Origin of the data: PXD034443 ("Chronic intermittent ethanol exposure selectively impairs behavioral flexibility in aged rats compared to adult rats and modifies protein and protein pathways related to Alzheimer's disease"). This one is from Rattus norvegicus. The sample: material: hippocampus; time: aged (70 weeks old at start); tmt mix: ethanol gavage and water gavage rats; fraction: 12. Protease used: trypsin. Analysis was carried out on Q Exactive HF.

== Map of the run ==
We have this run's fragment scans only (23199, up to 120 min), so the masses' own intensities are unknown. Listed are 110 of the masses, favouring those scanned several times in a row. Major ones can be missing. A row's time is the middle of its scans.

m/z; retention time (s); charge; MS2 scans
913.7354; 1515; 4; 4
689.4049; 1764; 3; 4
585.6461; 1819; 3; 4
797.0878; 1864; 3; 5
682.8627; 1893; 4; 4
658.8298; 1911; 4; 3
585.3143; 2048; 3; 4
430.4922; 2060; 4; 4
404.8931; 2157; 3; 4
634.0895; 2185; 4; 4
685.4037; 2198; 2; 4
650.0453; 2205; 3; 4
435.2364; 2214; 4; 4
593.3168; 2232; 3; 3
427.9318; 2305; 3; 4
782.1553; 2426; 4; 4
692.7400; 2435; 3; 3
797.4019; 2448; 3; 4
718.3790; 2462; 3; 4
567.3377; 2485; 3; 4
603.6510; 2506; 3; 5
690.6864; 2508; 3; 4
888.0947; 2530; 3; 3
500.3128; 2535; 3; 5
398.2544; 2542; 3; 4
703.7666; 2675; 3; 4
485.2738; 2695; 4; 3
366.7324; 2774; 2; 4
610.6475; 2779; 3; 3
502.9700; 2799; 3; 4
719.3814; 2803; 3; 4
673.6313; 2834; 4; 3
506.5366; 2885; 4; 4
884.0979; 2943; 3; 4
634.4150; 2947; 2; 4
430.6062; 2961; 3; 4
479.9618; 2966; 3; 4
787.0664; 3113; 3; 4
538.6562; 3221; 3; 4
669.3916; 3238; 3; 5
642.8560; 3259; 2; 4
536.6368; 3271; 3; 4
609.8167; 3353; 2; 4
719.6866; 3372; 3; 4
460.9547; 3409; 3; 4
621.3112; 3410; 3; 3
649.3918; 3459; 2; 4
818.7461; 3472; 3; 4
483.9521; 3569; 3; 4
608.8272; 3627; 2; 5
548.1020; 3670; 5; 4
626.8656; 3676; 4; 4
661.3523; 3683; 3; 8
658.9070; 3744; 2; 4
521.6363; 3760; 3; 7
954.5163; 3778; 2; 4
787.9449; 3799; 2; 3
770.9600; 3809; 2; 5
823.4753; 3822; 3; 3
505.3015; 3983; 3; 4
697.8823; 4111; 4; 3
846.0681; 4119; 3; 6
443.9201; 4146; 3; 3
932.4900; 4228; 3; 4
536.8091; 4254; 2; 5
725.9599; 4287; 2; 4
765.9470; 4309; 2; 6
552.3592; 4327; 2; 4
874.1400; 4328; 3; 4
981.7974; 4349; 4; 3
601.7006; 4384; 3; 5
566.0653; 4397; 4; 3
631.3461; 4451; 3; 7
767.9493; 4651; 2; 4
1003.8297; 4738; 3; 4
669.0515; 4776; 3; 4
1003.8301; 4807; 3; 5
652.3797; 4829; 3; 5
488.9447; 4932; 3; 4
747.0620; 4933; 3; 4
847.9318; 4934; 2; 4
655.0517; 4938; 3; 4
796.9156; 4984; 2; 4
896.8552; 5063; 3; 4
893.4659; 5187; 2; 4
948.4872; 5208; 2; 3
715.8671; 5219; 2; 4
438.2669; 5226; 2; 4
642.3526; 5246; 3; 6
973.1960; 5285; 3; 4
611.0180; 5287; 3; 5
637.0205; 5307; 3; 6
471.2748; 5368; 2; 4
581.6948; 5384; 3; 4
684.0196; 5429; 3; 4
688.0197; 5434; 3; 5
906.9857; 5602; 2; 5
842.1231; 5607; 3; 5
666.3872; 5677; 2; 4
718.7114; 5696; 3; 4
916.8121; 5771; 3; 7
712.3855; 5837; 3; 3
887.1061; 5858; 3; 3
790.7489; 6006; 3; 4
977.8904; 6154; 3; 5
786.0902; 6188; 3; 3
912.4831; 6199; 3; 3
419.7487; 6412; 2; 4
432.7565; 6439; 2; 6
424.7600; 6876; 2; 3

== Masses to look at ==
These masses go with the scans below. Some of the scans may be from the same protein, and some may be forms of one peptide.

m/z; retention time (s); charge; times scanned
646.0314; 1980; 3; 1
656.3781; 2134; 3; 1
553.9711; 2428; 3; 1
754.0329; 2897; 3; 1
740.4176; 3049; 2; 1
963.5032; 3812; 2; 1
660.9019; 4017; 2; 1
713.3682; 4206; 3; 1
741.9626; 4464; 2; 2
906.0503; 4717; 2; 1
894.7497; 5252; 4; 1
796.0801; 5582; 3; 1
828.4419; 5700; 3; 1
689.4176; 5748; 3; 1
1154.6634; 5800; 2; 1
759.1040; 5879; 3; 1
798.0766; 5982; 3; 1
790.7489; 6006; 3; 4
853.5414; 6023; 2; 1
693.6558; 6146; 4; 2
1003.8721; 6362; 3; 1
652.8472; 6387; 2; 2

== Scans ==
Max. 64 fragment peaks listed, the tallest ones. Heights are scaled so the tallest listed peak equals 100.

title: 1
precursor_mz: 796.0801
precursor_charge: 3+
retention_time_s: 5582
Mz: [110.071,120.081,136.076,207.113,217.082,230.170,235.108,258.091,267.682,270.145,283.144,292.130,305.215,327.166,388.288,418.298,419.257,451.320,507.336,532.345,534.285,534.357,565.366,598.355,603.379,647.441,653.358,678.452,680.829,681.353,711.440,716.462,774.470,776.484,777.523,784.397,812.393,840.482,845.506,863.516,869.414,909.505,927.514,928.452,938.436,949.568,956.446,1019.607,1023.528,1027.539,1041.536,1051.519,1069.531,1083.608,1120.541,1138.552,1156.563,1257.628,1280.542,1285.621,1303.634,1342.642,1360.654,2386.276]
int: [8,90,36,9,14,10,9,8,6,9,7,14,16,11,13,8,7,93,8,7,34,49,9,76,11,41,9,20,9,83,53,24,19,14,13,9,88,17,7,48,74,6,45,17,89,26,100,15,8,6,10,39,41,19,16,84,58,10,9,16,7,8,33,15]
Putative peptide: (tmtpro)-NDFMGSLSFGVSELM(ox)K(tmtpro)
Probability: 0.99
Other possibilities: none found
Matched peaks: y1 at 451.320, y2 at 598.355, y3 at 711.440, y4 at 840.482, y5 at 927.514, y7 at 1083.608, b1 at 419.257, b2 at 534.285, b3 at 681.353, b4 at 812.393, b5 at 869.414, b6 at 956.446, b7 at 1069.531, b8 at 1156.563, b9 at 1303.634, b10 at 1360.654, y2-CH4SO at 534.357, y3-CH4SO at 647.441, y4-CH4SO at 776.484, y5-CH4SO at 863.516, y5-H2O at 909.505, y7-CH4SO at 1019.607, b6-H2O at 938.436, b7-H2O at 1051.519, b8-H2O at 1138.552, b9-H2O at 1285.621, b10-H2O at 1342.642, a3 at 653.358, a4 at 784.397, a6 at 928.452, a7 at 1041.536, int SF-CO at 207.113, int SE at 217.082, int SF at 235.108, int SFG at 292.130, imm(F) at 120.081, intact tag at 305.215

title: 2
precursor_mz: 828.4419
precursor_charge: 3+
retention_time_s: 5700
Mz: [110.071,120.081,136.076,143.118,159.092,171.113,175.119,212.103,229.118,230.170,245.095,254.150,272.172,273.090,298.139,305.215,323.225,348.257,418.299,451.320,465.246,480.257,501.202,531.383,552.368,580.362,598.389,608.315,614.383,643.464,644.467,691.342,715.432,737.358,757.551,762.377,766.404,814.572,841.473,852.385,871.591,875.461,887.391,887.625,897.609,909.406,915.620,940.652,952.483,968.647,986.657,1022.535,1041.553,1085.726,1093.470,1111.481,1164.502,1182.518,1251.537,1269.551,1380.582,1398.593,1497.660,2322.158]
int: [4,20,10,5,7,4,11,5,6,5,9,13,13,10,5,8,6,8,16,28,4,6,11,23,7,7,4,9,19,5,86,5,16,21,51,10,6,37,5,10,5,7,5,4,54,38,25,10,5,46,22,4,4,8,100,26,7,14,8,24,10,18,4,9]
Putative peptide: (tmtpro)-ILLLGTAVESAW(ox)GDEQSAFR
Probability: 0.90
Other possibilities: none found
Matched peaks: y1 at 175.119, y4 at 480.257, y5 at 608.315, y6 at 737.358, y7 at 852.385, y8 at 909.406, y9 at 1111.481, y10 at 1182.518, y11 at 1269.551, y12 at 1398.593, y13 at 1497.660, b1 at 418.299, b2 at 531.383, b3 at 644.467, b4 at 757.551, b5 at 814.572, b6 at 915.620, b7 at 986.657, b8 at 1085.726, y9-H2O at 1093.470, y10-H2O at 1164.502, y11-H2O at 1251.537, y12-H2O at 1380.582, b6-H2O at 897.609, b7-H2O at 968.647, a6 at 887.625, int LG-CO at 143.118, int LG at 171.113, int VE at 229.118, imm(F) at 120.081, imm(W) at 159.092, intact tag at 305.215

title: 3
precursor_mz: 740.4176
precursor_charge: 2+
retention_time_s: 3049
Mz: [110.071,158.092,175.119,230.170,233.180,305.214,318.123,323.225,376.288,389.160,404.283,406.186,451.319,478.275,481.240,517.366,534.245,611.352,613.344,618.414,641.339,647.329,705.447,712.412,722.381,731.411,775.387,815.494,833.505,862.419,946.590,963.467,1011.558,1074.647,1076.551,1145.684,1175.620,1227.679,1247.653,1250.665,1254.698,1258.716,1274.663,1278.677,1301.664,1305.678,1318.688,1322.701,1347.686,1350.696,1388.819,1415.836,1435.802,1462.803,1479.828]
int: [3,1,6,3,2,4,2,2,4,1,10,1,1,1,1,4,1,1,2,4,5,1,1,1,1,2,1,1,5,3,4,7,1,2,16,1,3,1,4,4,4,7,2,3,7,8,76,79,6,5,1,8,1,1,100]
Putative peptide: (tmtpro)-VLTSQLQAC(cam)R
Probability: 0.99
Other possibilities: none found
Matched peaks: y1 at 175.119, y3 at 406.186, y4 at 534.245, y5 at 647.329, y6 at 775.387, y7 at 862.419, y8 at 963.467, y9 at 1076.551, b1 at 404.283, b2 at 517.366, b3 at 618.414, b4 at 705.447, b5 at 833.505, b6 at 946.590, b7 at 1074.647, b8 at 1145.684, y1-NH3 at 158.092, y2-NH3 at 318.123, y3-NH3 at 389.160, b5-H2O at 815.494, a1 at 376.288, precursor-H2O++ at 731.411, precursor at 1479.828, intact tag at 305.214

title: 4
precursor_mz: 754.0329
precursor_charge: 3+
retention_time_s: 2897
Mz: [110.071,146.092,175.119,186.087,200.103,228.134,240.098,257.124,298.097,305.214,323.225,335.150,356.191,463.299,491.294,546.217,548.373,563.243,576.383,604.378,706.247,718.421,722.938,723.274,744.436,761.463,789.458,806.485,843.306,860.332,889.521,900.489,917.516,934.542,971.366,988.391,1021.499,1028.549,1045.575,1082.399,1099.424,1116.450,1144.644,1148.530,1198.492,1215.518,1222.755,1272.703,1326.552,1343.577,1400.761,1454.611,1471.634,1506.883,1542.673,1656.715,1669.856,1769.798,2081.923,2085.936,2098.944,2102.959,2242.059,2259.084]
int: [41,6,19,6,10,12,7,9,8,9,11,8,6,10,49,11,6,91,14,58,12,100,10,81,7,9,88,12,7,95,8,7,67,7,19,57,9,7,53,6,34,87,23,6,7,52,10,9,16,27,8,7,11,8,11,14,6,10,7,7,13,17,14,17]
Putative peptide: (tmtpro)-WLNAQQVQQHC(cam)PMC(cam)R
Probability: 0.99
Other possibilities: none found
Matched peaks: y1 at 175.119, y2 at 335.150, y4 at 563.243, y5 at 723.274, y6 at 860.332, y7 at 988.391, y8 at 1116.450, y9 at 1215.518, y10 at 1343.577, y11 at 1471.634, y12 at 1542.673, y13 at 1656.715, y14 at 1769.798, b1 at 491.294, b2 at 604.378, b3 at 718.421, b4 at 789.458, b5 at 917.516, b6 at 1045.575, b7 at 1144.644, b8 at 1272.703, b9 at 1400.761, y4-NH3 at 546.217, y5-NH3 at 706.247, y6-NH3 at 843.306, y7-NH3 at 971.366, y8-NH3 at 1099.424, y9-NH3 at 1198.492, y10-NH3 at 1326.552, y11-NH3 at 1454.611, b5-NH3 at 900.489, b6-NH3 at 1028.549, a1 at 463.299, a2 at 576.383, a4 at 761.463, a5 at 889.521, int NA at 186.087, int AQ at 200.103, int LN at 228.134, int QQ at 257.124, int HC(cam) at 298.097, int QQV at 356.191, imm(H) at 110.071, intact tag at 305.214

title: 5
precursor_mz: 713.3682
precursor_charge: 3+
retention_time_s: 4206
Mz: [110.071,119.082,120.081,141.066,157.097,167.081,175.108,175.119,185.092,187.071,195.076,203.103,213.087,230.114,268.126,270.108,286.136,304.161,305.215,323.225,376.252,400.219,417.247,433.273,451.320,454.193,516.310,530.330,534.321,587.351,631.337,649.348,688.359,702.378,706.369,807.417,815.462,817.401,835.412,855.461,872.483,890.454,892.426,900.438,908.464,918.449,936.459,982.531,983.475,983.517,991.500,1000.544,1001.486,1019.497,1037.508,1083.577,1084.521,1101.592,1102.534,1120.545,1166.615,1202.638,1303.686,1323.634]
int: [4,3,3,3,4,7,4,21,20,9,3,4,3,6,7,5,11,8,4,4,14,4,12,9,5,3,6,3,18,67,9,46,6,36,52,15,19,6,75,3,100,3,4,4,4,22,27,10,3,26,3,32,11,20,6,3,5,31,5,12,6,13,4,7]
Putative peptide: (tmtpro)-AGTDGETTTQGLDGLLER
Probability: 0.99
Other possibilities: none found
Matched peaks: y1 at 175.119, y2 at 304.161, y3 at 417.247, y4 at 530.330, y5 at 587.351, y6 at 702.378, y7 at 815.462, y8 at 872.483, y9 at 1000.544, y10 at 1101.592, y11 at 1202.638, y12 at 1303.686, b1 at 376.252, b2 at 433.273, b3 at 534.321, b4 at 649.348, b5 at 706.369, b6 at 835.412, b7 at 936.459, b8 at 1037.508, b11 at 1323.634, y3-NH3 at 400.219, y8-NH3 at 855.461, y9-H2O at 982.531, y9-NH3 at 983.517, y10-H2O at 1083.577, b3-H2O at 516.310, b4-H2O at 631.337, b5-H2O at 688.359, b6-H2O at 817.401, b7-H2O at 918.449, b8-H2O at 1019.497, b9-H2O at 1120.545, a6 at 807.417, a7 at 908.464, int TT-CO at 175.108, int TT-H2O at 185.092, int GE at 187.071, int TT at 203.103, int TQ at 230.114, intact tag at 305.215

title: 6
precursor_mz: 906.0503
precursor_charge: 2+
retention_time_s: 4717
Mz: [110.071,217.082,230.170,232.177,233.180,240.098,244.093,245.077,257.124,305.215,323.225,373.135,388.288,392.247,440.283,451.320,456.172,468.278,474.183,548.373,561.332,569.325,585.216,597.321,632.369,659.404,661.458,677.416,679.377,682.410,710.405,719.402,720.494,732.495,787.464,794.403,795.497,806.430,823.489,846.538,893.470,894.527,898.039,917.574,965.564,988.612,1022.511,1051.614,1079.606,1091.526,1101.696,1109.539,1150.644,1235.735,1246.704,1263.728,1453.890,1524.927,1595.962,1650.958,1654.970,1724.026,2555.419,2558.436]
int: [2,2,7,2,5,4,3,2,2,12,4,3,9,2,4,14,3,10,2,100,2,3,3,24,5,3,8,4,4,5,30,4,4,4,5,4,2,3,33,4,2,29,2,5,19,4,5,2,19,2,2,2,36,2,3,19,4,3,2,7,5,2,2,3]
Putative peptide: (tmtpro)-YEILAANAIPK(tmtpro)
Probability: 0.99
Other possibilities: none found
Matched peaks: y1 at 451.320, y2 at 548.373, y3 at 661.458, y4 at 732.495, y5 at 846.538, y6 at 917.574, y7 at 988.612, y8 at 1101.696, b1 at 468.278, b2 at 597.321, b3 at 710.405, b4 at 823.489, b5 at 894.527, b6 at 965.564, b7 at 1079.606, b8 at 1150.644, b9 at 1263.728, b9-NH3 at 1246.704, a1 at 440.283, a2 at 569.325, a3 at 682.410, a4 at 795.497, a7 at 1051.614, a9 at 1235.735, int AAN at 257.124, intact tag at 305.215

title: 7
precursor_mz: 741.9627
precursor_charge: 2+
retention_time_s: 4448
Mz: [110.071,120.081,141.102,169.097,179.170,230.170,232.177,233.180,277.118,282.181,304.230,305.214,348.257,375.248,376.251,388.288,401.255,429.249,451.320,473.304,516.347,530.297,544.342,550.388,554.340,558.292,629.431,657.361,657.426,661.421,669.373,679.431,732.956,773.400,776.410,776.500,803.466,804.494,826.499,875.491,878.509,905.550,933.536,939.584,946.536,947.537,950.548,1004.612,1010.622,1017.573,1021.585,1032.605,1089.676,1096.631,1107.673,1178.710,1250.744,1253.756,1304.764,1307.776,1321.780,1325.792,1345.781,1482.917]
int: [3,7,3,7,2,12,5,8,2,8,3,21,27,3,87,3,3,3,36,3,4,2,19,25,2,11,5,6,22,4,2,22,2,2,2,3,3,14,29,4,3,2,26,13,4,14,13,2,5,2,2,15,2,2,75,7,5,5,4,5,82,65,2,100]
Putative peptide: (tmtpro)-APALFEVK(tmtpro)
Probability: 0.99
Other possibilities: none found
Matched peaks: y1 at 451.320, y2 at 550.388, y3 at 679.431, y4 at 826.499, y5 at 939.584, y6 at 1010.622, y7 at 1107.673, y7++ at 554.340, b1 at 376.251, b2 at 473.304, b3 at 544.342, b4 at 657.426, b5 at 804.494, b6 at 933.536, b7 at 1032.605, y3-H2O at 661.421, a1 at 348.257, a3 at 516.347, a4 at 629.431, a5 at 776.500, a7 at 1004.612, precursor-H2O++ at 732.956, precursor at 1482.917, int PA-CO at 141.102, int PA at 169.097, int FE at 277.118, int PAL at 282.181, int PALF at 429.249, int PALFE at 558.292, int PALFEV at 657.361, imm(F) at 120.081, intact tag at 305.214

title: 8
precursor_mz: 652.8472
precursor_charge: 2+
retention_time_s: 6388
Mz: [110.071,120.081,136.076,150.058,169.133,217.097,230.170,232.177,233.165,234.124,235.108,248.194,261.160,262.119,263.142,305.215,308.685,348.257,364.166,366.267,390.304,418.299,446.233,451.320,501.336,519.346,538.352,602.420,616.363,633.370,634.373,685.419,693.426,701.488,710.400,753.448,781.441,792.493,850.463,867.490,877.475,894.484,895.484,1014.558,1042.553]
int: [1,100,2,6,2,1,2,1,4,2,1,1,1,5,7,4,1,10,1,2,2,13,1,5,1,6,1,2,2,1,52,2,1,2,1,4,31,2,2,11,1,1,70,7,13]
Putative peptide: (tmtpro)-LTDFNFLM
Probability: 0.99
Other possibilities: none found
Matched peaks: y1 at 150.058, y2 at 263.142, b1 at 418.299, b2 at 519.346, b3 at 634.373, b4 at 781.441, b5 at 895.484, b6 at 1042.553, b2-H2O at 501.336, b3-H2O at 616.363, b5-H2O at 877.475, a1 at 390.304, a4 at 753.448, a5 at 867.490, a6 at 1014.558, int FL-CO at 233.165, int FN-CO at 234.124, int FL at 261.160, int FN at 262.119, imm(F) at 120.081, intact tag at 305.215

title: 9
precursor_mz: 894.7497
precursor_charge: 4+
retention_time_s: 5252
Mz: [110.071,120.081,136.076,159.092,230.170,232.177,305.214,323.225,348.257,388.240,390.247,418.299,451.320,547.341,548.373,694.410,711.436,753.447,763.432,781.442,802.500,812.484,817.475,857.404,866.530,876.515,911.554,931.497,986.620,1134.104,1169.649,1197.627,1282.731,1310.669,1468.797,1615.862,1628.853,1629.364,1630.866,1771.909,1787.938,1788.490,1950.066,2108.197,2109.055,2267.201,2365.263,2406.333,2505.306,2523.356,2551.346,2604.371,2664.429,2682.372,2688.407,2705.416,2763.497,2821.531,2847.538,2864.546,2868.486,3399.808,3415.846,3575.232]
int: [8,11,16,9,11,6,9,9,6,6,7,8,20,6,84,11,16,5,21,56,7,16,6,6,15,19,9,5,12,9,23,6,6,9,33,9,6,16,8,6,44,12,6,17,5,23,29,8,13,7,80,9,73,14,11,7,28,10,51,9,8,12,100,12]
Putative peptide: (tmtpro)-GK(tmtpro)MEDIADFPVRPSDVWIVTYPK(tmtpro)
Probability: 0.90
Other possibilities: none found
Matched peaks: y1 at 451.320, y2 at 548.373, y3 at 711.436, y4 at 812.484, y5 at 911.554, y15 at 2108.197, b5 at 1169.649, b6 at 1282.731, b8 at 1468.797, b9 at 1615.862, b15 at 2267.201, b15++ at 1134.104, y3-NH3 at 694.410, b12-H2O at 1950.066, b20-H2O at 2847.538, precursor++ at 1788.490, imm(F) at 120.081, imm(Y) at 136.076, imm(W) at 159.092, intact tag at 305.214

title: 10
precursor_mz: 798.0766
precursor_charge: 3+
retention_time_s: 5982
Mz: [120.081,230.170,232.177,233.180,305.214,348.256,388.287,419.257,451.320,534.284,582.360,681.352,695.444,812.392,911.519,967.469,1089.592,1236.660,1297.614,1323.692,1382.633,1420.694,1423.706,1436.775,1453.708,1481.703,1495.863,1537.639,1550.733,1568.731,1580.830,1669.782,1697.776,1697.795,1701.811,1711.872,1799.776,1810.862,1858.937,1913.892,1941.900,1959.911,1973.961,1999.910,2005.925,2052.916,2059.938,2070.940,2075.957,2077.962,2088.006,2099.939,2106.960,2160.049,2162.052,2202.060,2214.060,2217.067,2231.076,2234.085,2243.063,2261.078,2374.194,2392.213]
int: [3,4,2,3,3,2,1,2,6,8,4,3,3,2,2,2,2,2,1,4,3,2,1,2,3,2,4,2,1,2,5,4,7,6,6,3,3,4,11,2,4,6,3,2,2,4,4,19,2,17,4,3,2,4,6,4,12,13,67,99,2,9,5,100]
Putative peptide: none found

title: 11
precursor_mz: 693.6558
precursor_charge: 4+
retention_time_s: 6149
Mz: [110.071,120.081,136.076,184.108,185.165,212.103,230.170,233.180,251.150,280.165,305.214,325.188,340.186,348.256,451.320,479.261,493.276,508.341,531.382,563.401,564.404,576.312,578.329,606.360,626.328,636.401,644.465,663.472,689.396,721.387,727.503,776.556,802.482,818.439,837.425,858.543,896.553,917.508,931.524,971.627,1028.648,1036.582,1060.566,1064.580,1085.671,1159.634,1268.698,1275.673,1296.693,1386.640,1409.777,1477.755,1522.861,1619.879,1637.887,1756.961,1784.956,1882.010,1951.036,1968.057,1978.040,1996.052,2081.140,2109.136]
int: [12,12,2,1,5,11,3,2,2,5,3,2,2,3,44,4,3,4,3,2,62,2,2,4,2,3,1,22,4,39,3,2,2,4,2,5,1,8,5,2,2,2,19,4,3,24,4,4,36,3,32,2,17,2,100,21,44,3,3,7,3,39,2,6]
Putative peptide: (tmtpro)-GMLDPLEVHLLDFPNIVIK(tmtpro)
Probability: 0.99
Other possibilities: none found
Matched peaks: y1 at 451.320, y2 at 564.404, y3 at 663.472, y4 at 776.556, b2 at 493.276, b3 at 606.360, b4 at 721.387, b5 at 818.439, b6 at 931.524, b7 at 1060.566, b8 at 1159.634, b9 at 1296.693, b10 at 1409.777, b11 at 1522.861, b12 at 1637.887, b13 at 1784.956, b14 at 1882.010, b15 at 1996.052, b16 at 2109.136, b12-H2O at 1619.879, b15-H2O at 1978.040, a9 at 1268.698, a13 at 1756.961, a15 at 1968.057, a16 at 2081.140, precursor-NH3++++ at 689.396, int PN-CO at 184.108, int PN at 212.103, int HL at 251.150, int PNI at 325.188, int PLE at 340.186, int LEVH at 479.261, int PLEVH at 576.312, imm(H) at 110.071, imm(F) at 120.081, intact tag at 305.214

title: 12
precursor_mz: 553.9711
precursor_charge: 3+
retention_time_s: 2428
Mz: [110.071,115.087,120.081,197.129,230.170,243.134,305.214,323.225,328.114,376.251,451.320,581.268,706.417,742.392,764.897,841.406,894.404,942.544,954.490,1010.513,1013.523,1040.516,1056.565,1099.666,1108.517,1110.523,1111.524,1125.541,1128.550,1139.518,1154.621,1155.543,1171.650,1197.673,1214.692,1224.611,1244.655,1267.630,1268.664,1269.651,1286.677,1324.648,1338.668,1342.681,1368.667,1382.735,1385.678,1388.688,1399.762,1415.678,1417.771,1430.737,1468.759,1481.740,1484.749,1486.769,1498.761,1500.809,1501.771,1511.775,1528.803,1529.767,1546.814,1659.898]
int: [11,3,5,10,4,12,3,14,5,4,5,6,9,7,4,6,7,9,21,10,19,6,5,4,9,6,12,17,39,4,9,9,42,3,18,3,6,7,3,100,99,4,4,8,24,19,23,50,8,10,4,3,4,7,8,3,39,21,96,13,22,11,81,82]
Putative peptide: (tmtpro)-ASSRPRPDDLEI
Probability: 0.99
Other possibilities: none found
Matched peaks: y8 at 954.490, b1 at 376.251, b4 at 706.417, b8 at 1171.650, b9 at 1286.677, b10 at 1399.762, b11 at 1528.803, y2-H2O at 243.134, y11-NH3 at 1267.630, b6-NH3 at 942.544, b8-NH3 at 1154.621, b9-H2O at 1268.664, b9-NH3 at 1269.651, b10-NH3 at 1382.735, b11-NH3 at 1511.775, a11 at 1500.809, precursor at 1659.898, int PDD at 328.114, int PRPDD at 581.268, intact tag at 305.214

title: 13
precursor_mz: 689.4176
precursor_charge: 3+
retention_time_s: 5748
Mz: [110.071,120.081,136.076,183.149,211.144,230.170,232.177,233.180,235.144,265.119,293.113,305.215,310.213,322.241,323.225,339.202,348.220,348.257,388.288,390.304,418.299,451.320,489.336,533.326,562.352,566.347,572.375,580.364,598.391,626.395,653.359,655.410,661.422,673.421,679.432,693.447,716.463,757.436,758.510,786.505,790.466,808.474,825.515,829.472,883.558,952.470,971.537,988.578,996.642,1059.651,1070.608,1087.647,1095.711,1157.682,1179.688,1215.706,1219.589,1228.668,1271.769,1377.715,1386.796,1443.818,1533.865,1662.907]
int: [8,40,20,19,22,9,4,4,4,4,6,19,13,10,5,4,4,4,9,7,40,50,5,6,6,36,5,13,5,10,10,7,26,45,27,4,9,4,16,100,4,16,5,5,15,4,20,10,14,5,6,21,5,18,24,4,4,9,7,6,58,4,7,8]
Putative peptide: (tmtpro)-LPTGIPIVYELDK(tmtpro)
Probability: 0.99
Other possibilities: none found
Matched peaks: y1 at 451.320, y2 at 566.347, y3 at 679.432, y4 at 808.474, y5 at 971.537, y6 at 1070.608, b1 at 418.299, b4 at 673.421, b5 at 786.505, b6 at 883.558, b7 at 996.642, b8 at 1095.711, y3-H2O at 661.422, y4-H2O at 790.466, b3-H2O at 598.391, b4-H2O at 655.410, a1 at 390.304, a5 at 758.510, int IP-CO at 183.149, int IP at 211.144, int YE-CO at 265.119, int YE at 293.113, int PIV at 310.213, imm(Y) at 136.076, intact tag at 305.215

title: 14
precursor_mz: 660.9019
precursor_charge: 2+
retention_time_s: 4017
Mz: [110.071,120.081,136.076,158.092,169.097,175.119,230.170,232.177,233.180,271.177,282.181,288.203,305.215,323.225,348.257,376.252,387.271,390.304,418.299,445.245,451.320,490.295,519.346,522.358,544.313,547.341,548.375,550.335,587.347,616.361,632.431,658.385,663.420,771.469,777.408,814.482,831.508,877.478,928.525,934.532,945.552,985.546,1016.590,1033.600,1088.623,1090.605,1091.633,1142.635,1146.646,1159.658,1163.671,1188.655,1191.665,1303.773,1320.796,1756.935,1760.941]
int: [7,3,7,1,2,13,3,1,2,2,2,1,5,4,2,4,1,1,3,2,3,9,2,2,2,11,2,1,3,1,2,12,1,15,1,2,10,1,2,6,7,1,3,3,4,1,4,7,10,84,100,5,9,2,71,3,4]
Putative peptide: (tmtpro)-ANPALYVLR
Probability: 0.99
Other possibilities: none found
Matched peaks: y1 at 175.119, y2 at 288.203, y3 at 387.271, y4 at 550.335, y5 at 663.420, y7 at 831.508, y8 at 945.552, b1 at 376.252, b2 at 490.295, b3 at 587.347, b4 at 658.385, b5 at 771.469, b6 at 934.532, b7 at 1033.600, y1-NH3 at 158.092, y2-NH3 at 271.177, y7-NH3 at 814.482, y8-NH3 at 928.525, a1 at 348.257, precursor at 1320.796, int PAL at 282.181, int PALY at 445.245, int PALYV at 544.313, imm(Y) at 136.076, intact tag at 305.215

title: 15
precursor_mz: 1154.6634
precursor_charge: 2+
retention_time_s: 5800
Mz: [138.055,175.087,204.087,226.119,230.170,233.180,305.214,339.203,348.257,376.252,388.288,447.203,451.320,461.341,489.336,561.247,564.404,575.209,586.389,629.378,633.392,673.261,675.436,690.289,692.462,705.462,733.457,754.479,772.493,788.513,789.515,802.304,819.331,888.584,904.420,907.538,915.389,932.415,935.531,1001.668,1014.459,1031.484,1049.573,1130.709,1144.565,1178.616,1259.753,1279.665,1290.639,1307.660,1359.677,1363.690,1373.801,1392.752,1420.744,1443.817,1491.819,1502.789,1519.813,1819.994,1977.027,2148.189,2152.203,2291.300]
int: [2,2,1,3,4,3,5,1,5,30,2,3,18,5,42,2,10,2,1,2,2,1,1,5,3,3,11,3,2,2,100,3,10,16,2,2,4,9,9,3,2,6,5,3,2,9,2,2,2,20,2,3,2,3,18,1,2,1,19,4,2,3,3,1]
Putative peptide: (tmtpro)-ALPFW(ox)NEEIVPQIK(tmtpro)
Probability: 0.90
Other possibilities: none found
Matched peaks: y1 at 451.320, y2 at 564.404, y3 at 692.462, y4 at 789.515, y5 at 888.584, y6 at 1001.668, y7 at 1130.709, y8 at 1259.753, y9 at 1373.801, y12 at 1819.994, b1 at 376.252, b2 at 489.336, b3 at 586.389, b4 at 733.457, b5 at 935.531, b6 at 1049.573, b7 at 1178.616, b8 at 1307.660, b9 at 1420.744, b10 at 1519.813, y3-NH3 at 675.436, y4-NH3 at 772.493, b8-NH3 at 1290.639, b10-NH3 at 1502.789, a1 at 348.257, a2 at 461.341, a4 at 705.462, a5 at 907.538, a8 at 1279.665, a9 at 1392.752, a10 at 1491.819, int PQ at 226.119, int PQI at 339.203, int PFW(ox) at 447.203, int PFW(ox)N at 561.247, int W(ox)NEE at 575.209, int PFW(ox)NE at 690.289, int PFW(ox)NEE at 819.331, intact tag at 305.214

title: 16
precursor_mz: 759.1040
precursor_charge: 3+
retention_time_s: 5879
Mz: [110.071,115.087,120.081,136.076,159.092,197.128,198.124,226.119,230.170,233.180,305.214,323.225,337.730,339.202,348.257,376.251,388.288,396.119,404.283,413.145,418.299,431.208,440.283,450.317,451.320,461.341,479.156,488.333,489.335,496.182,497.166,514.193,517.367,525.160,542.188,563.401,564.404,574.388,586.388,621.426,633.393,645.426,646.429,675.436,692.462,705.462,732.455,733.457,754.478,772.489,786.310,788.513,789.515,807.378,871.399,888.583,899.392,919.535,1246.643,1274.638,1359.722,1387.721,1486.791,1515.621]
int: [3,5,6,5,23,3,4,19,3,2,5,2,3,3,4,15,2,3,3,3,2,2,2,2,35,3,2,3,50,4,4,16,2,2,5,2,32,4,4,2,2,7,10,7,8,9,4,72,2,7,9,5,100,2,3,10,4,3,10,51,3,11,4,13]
Compared with scan 15, the neutral mass is about 33.02 Da lighter. Shared peaks include scan 15's b2, b3, b4, y1, y2, y3, y4 and y5. Shifted by that mass: scan 15's b8 to 1274.638, b9 to 1387.721, b10 to 1486.791.
Putative peptide: (tmtpro)-ALPFWN(-nh3)EEIVPQIK(tmtpro)
Probability: 0.70
Other possibilities: none found
Matched peaks: y1 at 451.320, y2 at 564.404, y3 at 692.462, y4 at 789.515, y5 at 888.583, b1 at 376.251, b2 at 489.335, b3 at 586.388, b4 at 733.457, b5 at 919.535, b8 at 1274.638, b9 at 1387.721, b10 at 1486.791, y3-NH3 at 675.436, y4-NH3 at 772.489, a1 at 348.257, a2 at 461.341, a4 at 705.462, a8 at 1246.643, a9 at 1359.722, int VP at 197.128, int PQ-CO at 198.124, int PQ at 226.119, int PQI at 339.202, int WN(-nh3)E at 413.145, int PFW at 431.208, int WN(-nh3)EE at 542.188, int PFWN(-nh3)EE at 786.310, imm(F) at 120.081, imm(W) at 159.092, intact tag at 305.214

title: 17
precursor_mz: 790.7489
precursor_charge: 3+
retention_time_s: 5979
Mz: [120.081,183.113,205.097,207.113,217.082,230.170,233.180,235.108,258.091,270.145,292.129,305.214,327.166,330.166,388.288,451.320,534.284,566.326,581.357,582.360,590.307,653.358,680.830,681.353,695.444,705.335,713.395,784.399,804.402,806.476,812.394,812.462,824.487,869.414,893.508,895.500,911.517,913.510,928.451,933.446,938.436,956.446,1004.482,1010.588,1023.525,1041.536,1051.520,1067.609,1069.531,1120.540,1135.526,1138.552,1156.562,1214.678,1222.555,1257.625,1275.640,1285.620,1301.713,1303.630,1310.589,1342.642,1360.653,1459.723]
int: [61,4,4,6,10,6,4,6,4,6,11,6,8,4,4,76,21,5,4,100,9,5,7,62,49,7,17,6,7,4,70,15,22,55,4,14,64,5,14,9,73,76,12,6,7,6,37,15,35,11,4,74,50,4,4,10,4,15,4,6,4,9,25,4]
Compared with scan 1, this peptide measures about 15.99 Da lighter. Shared peaks include scan 1's b4, b5, b6, b7, b8, b9, b10 and y1. Shifted by that mass: scan 1's y2 to 582.360, y3 to 695.444, y4 to 824.487, y5 to 911.517, y7 to 1067.609.
Putative peptide: (tmtpro)-NDFMGSLSFGVSELMK(tmtpro)
Probability: 0.99
Other possibilities: none found
Matched peaks: y1 at 451.320, y2 at 582.360, y3 at 695.444, y4 at 824.487, y5 at 911.517, y6 at 1010.588, y7 at 1067.609, y8 at 1214.678, y9 at 1301.713, b2 at 534.284, b3 at 681.353, b4 at 812.394, b5 at 869.414, b6 at 956.446, b7 at 1069.531, b8 at 1156.562, b9 at 1303.630, b10 at 1360.653, b11 at 1459.723, y4-H2O at 806.476, y5-H2O at 893.508, b6-H2O at 938.436, b7-H2O at 1051.520, b8-H2O at 1138.552, b9-H2O at 1285.620, b10-H2O at 1342.642, a3 at 653.358, a4 at 784.399, a6 at 928.451, a7 at 1041.536, a9 at 1275.640, int FG at 205.097, int SF-CO at 207.113, int SE at 217.082, int SF at 235.108, int SFG at 292.129, int SEL at 330.166, imm(F) at 120.081, intact tag at 305.214

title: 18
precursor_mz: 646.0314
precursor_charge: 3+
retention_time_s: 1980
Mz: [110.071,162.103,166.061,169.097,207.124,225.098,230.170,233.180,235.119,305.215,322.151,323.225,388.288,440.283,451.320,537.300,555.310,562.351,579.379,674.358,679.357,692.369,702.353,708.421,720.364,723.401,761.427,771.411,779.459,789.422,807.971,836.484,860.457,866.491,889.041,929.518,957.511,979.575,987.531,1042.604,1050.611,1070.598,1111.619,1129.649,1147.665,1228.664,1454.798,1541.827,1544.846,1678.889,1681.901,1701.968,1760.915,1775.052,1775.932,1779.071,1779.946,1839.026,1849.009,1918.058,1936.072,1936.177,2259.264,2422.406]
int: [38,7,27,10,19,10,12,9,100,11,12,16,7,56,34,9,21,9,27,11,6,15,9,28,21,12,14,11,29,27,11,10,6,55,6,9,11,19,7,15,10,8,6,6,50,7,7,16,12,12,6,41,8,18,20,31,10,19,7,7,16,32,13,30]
Putative peptide: (tmtpro)-PHSYPALSAEQK(tmtpro)
Probability: 0.99
Other possibilities: none found
Matched peaks: y1 at 451.320, y2 at 579.379, y3 at 708.421, y4 at 779.459, y5 at 866.491, y6 at 979.575, y7 at 1050.611, y8 at 1147.665, b4 at 789.422, b6 at 957.511, b7 at 1070.598, b9 at 1228.664, b10++ at 679.357, y2-NH3 at 562.351, y8-H2O at 1129.649, b4-H2O at 771.411, a4 at 761.427, a6 at 929.518, a7 at 1042.604, precursor at 1936.072, imm(H) at 110.071, intact tag at 305.215

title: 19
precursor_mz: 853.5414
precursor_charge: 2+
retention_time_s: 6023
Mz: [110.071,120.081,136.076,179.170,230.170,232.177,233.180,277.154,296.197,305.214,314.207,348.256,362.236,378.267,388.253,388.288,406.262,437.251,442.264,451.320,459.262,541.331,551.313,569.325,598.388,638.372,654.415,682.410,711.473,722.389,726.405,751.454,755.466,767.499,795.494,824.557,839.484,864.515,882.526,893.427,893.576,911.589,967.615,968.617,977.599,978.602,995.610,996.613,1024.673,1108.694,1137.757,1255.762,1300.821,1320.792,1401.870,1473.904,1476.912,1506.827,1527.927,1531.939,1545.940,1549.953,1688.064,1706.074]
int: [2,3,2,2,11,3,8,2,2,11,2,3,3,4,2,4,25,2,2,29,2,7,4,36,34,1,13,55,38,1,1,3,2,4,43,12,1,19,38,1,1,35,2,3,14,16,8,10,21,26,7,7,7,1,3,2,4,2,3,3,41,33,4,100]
Putative peptide: (tmtpro)-TYIISILFK(tmtpro)
Probability: 0.90
Other possibilities: (tmtpro)-TYLLSLIFK(tmtpro), probability 0.05
Matched peaks, taking the likeliest candidate: y1 at 451.320, y2 at 598.388, y3 at 711.473, y4 at 824.557, y5 at 911.589, y6 at 1024.673, y7 at 1137.757, y8 at 1300.821, b1 at 406.262, b2 at 569.325, b3 at 682.410, b4 at 795.494, b5 at 882.526, b6 at 995.610, b7 at 1108.694, b8 at 1255.762, y5-H2O at 893.576, b2-H2O at 551.313, b5-H2O at 864.515, b6-H2O at 977.599, a1 at 378.267, a2 at 541.331, a3 at 654.415, a4 at 767.499, a6 at 967.615, precursor at 1706.074, int YI at 277.154, int IIS-H2O at 296.197, int IIS at 314.207, imm(F) at 120.081, imm(Y) at 136.076, intact tag at 305.214, a6 M+1 at 968.617, b6-H2O M+1 at 978.602

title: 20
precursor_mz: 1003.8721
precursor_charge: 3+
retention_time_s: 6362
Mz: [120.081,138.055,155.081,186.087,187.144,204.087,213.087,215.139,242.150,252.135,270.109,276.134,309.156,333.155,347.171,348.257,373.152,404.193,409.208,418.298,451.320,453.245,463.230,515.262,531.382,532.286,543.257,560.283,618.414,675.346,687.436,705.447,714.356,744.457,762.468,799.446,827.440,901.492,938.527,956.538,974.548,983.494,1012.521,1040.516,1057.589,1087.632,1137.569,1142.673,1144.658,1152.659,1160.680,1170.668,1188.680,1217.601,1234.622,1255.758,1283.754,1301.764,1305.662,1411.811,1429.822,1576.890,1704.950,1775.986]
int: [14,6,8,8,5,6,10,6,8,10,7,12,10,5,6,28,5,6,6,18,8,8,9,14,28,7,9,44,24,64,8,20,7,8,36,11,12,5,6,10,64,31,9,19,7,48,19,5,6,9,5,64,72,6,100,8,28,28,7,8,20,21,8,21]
Putative peptide: (tmtpro)-LLSSGPDLTLQFQAPPGPPNPGLGQGF
Probability: 0.99
Other possibilities: none found
Matched peaks: y7 at 675.346, y10 at 983.494, y11 at 1040.516, y12 at 1137.569, y13 at 1234.622, y14 at 1305.662, b1 at 418.298, b2 at 531.382, b3 at 618.414, b4 at 705.447, b5 at 762.468, b7 at 974.548, b8 at 1087.632, b9 at 1188.680, b10 at 1301.764, b11 at 1429.822, b12 at 1576.890, b13 at 1704.950, b14 at 1775.986, y3-H2O at 333.155, y13-NH3 at 1217.601, b4-H2O at 687.436, b5-H2O at 744.457, b7-H2O at 956.538, b9-H2O at 1170.668, b10-H2O at 1283.754, b11-H2O at 1411.811, a9 at 1160.680, int GP at 155.081, int GQ at 186.087, int LT-CO at 187.144, int PD at 213.087, int LT at 215.139, int LQ at 242.150, int PPG at 252.135, int GPD at 270.109, int QF at 276.134, int PPN at 309.156, int FQA at 347.171, int QFQ at 404.193, int PGLGQ at 453.245, int PGPPN at 463.230, int PPGPPN at 560.283, imm(F) at 120.081

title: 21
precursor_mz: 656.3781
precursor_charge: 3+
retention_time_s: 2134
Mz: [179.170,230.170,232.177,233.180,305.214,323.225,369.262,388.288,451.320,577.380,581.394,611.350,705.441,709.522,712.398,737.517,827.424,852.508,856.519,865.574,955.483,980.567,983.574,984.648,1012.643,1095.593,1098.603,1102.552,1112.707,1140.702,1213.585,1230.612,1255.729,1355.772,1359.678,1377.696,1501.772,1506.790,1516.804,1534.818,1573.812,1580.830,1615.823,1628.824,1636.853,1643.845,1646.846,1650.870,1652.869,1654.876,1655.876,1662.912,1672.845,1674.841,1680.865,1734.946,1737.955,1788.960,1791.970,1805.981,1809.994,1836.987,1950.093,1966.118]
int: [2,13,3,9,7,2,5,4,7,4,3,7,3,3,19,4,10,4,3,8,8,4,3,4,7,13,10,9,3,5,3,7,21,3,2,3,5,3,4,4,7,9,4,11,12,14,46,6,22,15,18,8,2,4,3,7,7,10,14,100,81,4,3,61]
Putative peptide: (tmtpro)-K(tmtpro)QFQDTC(cam)K(tmtpro)
Probability: 0.99
Other possibilities: none found
Matched peaks: y1 at 451.320, y2 at 611.350, y3 at 712.398, y4 at 827.424, y5 at 955.483, y6 at 1102.552, y7 at 1230.612, b1 at 737.517, b1++ at 369.262, b2 at 865.574, b3 at 1012.643, b4 at 1140.702, b5 at 1255.729, b7 at 1516.804, y7-NH3 at 1213.585, a1 at 709.522, a3 at 984.648, a4 at 1112.707, intact tag at 305.214

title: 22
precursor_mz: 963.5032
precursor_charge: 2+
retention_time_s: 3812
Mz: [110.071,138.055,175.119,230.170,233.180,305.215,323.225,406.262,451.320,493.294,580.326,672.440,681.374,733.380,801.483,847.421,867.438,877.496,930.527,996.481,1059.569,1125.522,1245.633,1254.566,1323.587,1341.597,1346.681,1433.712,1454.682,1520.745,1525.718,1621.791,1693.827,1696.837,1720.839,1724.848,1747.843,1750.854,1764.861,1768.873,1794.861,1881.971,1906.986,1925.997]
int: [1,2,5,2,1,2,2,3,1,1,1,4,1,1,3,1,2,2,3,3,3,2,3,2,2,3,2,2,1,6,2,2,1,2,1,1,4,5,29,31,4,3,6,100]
Putative peptide: (tmtpro)-TSSTGEEEESLAILR
Probability: 0.99
Other possibilities: none found
Matched peaks: y1 at 175.119, y6 at 672.440, y7 at 801.483, y8 at 930.527, y9 at 1059.569, y11 at 1245.633, y12 at 1346.681, y13 at 1433.712, y14 at 1520.745, b1 at 406.262, b2 at 493.294, b3 at 580.326, b4 at 681.374, b6 at 867.438, b7 at 996.481, b8 at 1125.522, b9 at 1254.566, b10 at 1341.597, b11 at 1454.682, b12 at 1525.718, b10-H2O at 1323.587, precursor at 1925.997, intact tag at 305.215

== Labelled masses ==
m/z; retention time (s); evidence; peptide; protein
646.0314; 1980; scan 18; (tmtpro)-PHSYPALSAEQK(tmtpro); Aldoc
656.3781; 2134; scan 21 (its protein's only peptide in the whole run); (tmtpro)-K(tmtpro)QFQDTC(cam)K(tmtpro); Taok1 (or a close relative) (rests on one peptide)
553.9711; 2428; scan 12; (tmtpro)-ASSRPRPDDLEI; Gja1
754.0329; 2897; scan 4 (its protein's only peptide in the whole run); (tmtpro)-WLNAQQVQQHC(cam)PMC(cam)R; Anapc11 (rests on one peptide)
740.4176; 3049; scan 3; (tmtpro)-VLTSQLQAC(cam)R; Mcf2l
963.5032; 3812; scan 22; (tmtpro)-TSSTGEEEESLAILR; Mcf2l
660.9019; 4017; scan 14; (tmtpro)-ANPALYVLR; Prpf8
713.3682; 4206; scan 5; (tmtpro)-AGTDGETTTQGLDGLLER; Aldoc
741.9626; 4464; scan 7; (tmtpro)-APALFEVK(tmtpro); Lamp1
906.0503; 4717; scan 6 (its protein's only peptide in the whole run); (tmtpro)-YEILAANAIPK(tmtpro); Myh11 (rests on one peptide)
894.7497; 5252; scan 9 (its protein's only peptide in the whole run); (tmtpro)-GK(tmtpro)MEDIADFPVRPSDVWIVTYPK(tmtpro); Sult4a1 (rests on one peptide)
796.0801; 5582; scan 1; (tmtpro)-NDFMGSLSFGVSELM(ox)K(tmtpro); Prkca
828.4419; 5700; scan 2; (tmtpro)-ILLLGTAVESAW(ox)GDEQSAFR; Gja1
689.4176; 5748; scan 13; (tmtpro)-LPTGIPIVYELDK(tmtpro); Pgam1
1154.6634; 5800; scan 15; (tmtpro)-ALPFW(ox)NEEIVPQIK(tmtpro); Pgam1
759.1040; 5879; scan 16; (tmtpro)-ALPFWN(-nh3)EEIVPQIK(tmtpro) (uncertain); Pgam1, if the peptide is right
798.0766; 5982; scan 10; not assigned; -
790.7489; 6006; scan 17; (tmtpro)-NDFMGSLSFGVSELMK(tmtpro); Prkca
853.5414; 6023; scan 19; (tmtpro)-TYIISILFK(tmtpro); Gja1 (or a close relative)
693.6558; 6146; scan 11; (tmtpro)-GMLDPLEVHLLDFPNIVIK(tmtpro); Prpf8
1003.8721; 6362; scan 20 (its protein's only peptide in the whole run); (tmtpro)-LLSSGPDLTLQFQAPPGPPNPGLGQGF; Sez6l2 (rests on one peptide)
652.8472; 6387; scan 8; (tmtpro)-LTDFNFLM; Prkca (or a close relative)

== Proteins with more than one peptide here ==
- Scans 1, 8 and 17: 2 peptides of Protein kinase C alpha type (Prkca, P05696). These scans cover residues 253-268 and 336-343 of its 672 residues. 1 of the peptides could also come from a close relative.
- Scans 2, 12 and 19: 3 peptides of Gap junction alpha-1 protein (Gja1, P08050). These scans cover residues 34-53, 154-162 and 371-382 of its 382 residues. 1 of the peptides could also come from a close relative.
- Scans 3 and 22: 2 peptides of Guanine nucleotide exchange factor DBS (Mcf2l, Q63406). These scans cover residues 619-633 and 944-953 of its 1149 residues.
- Scans 5 and 18: 2 peptides of Fructose-bisphosphate aldolase C (Aldoc, P09117). These scans cover residues 2-13 and 117-134 of its 363 residues.
- Scans 11 and 14: 2 peptides of Pre-mRNA-processing-splicing factor 8 (Prpf8, G3V6H2). These scans cover residues 1736-1744 and 1867-1885 of its 2335 residues.
- Scans 13 and 15: 2 peptides of Phosphoglycerate mutase 1 (Pgam1, P25113). These scans cover residues 163-176 and 210-222 of its 254 residues. Scan 16 may belong here too.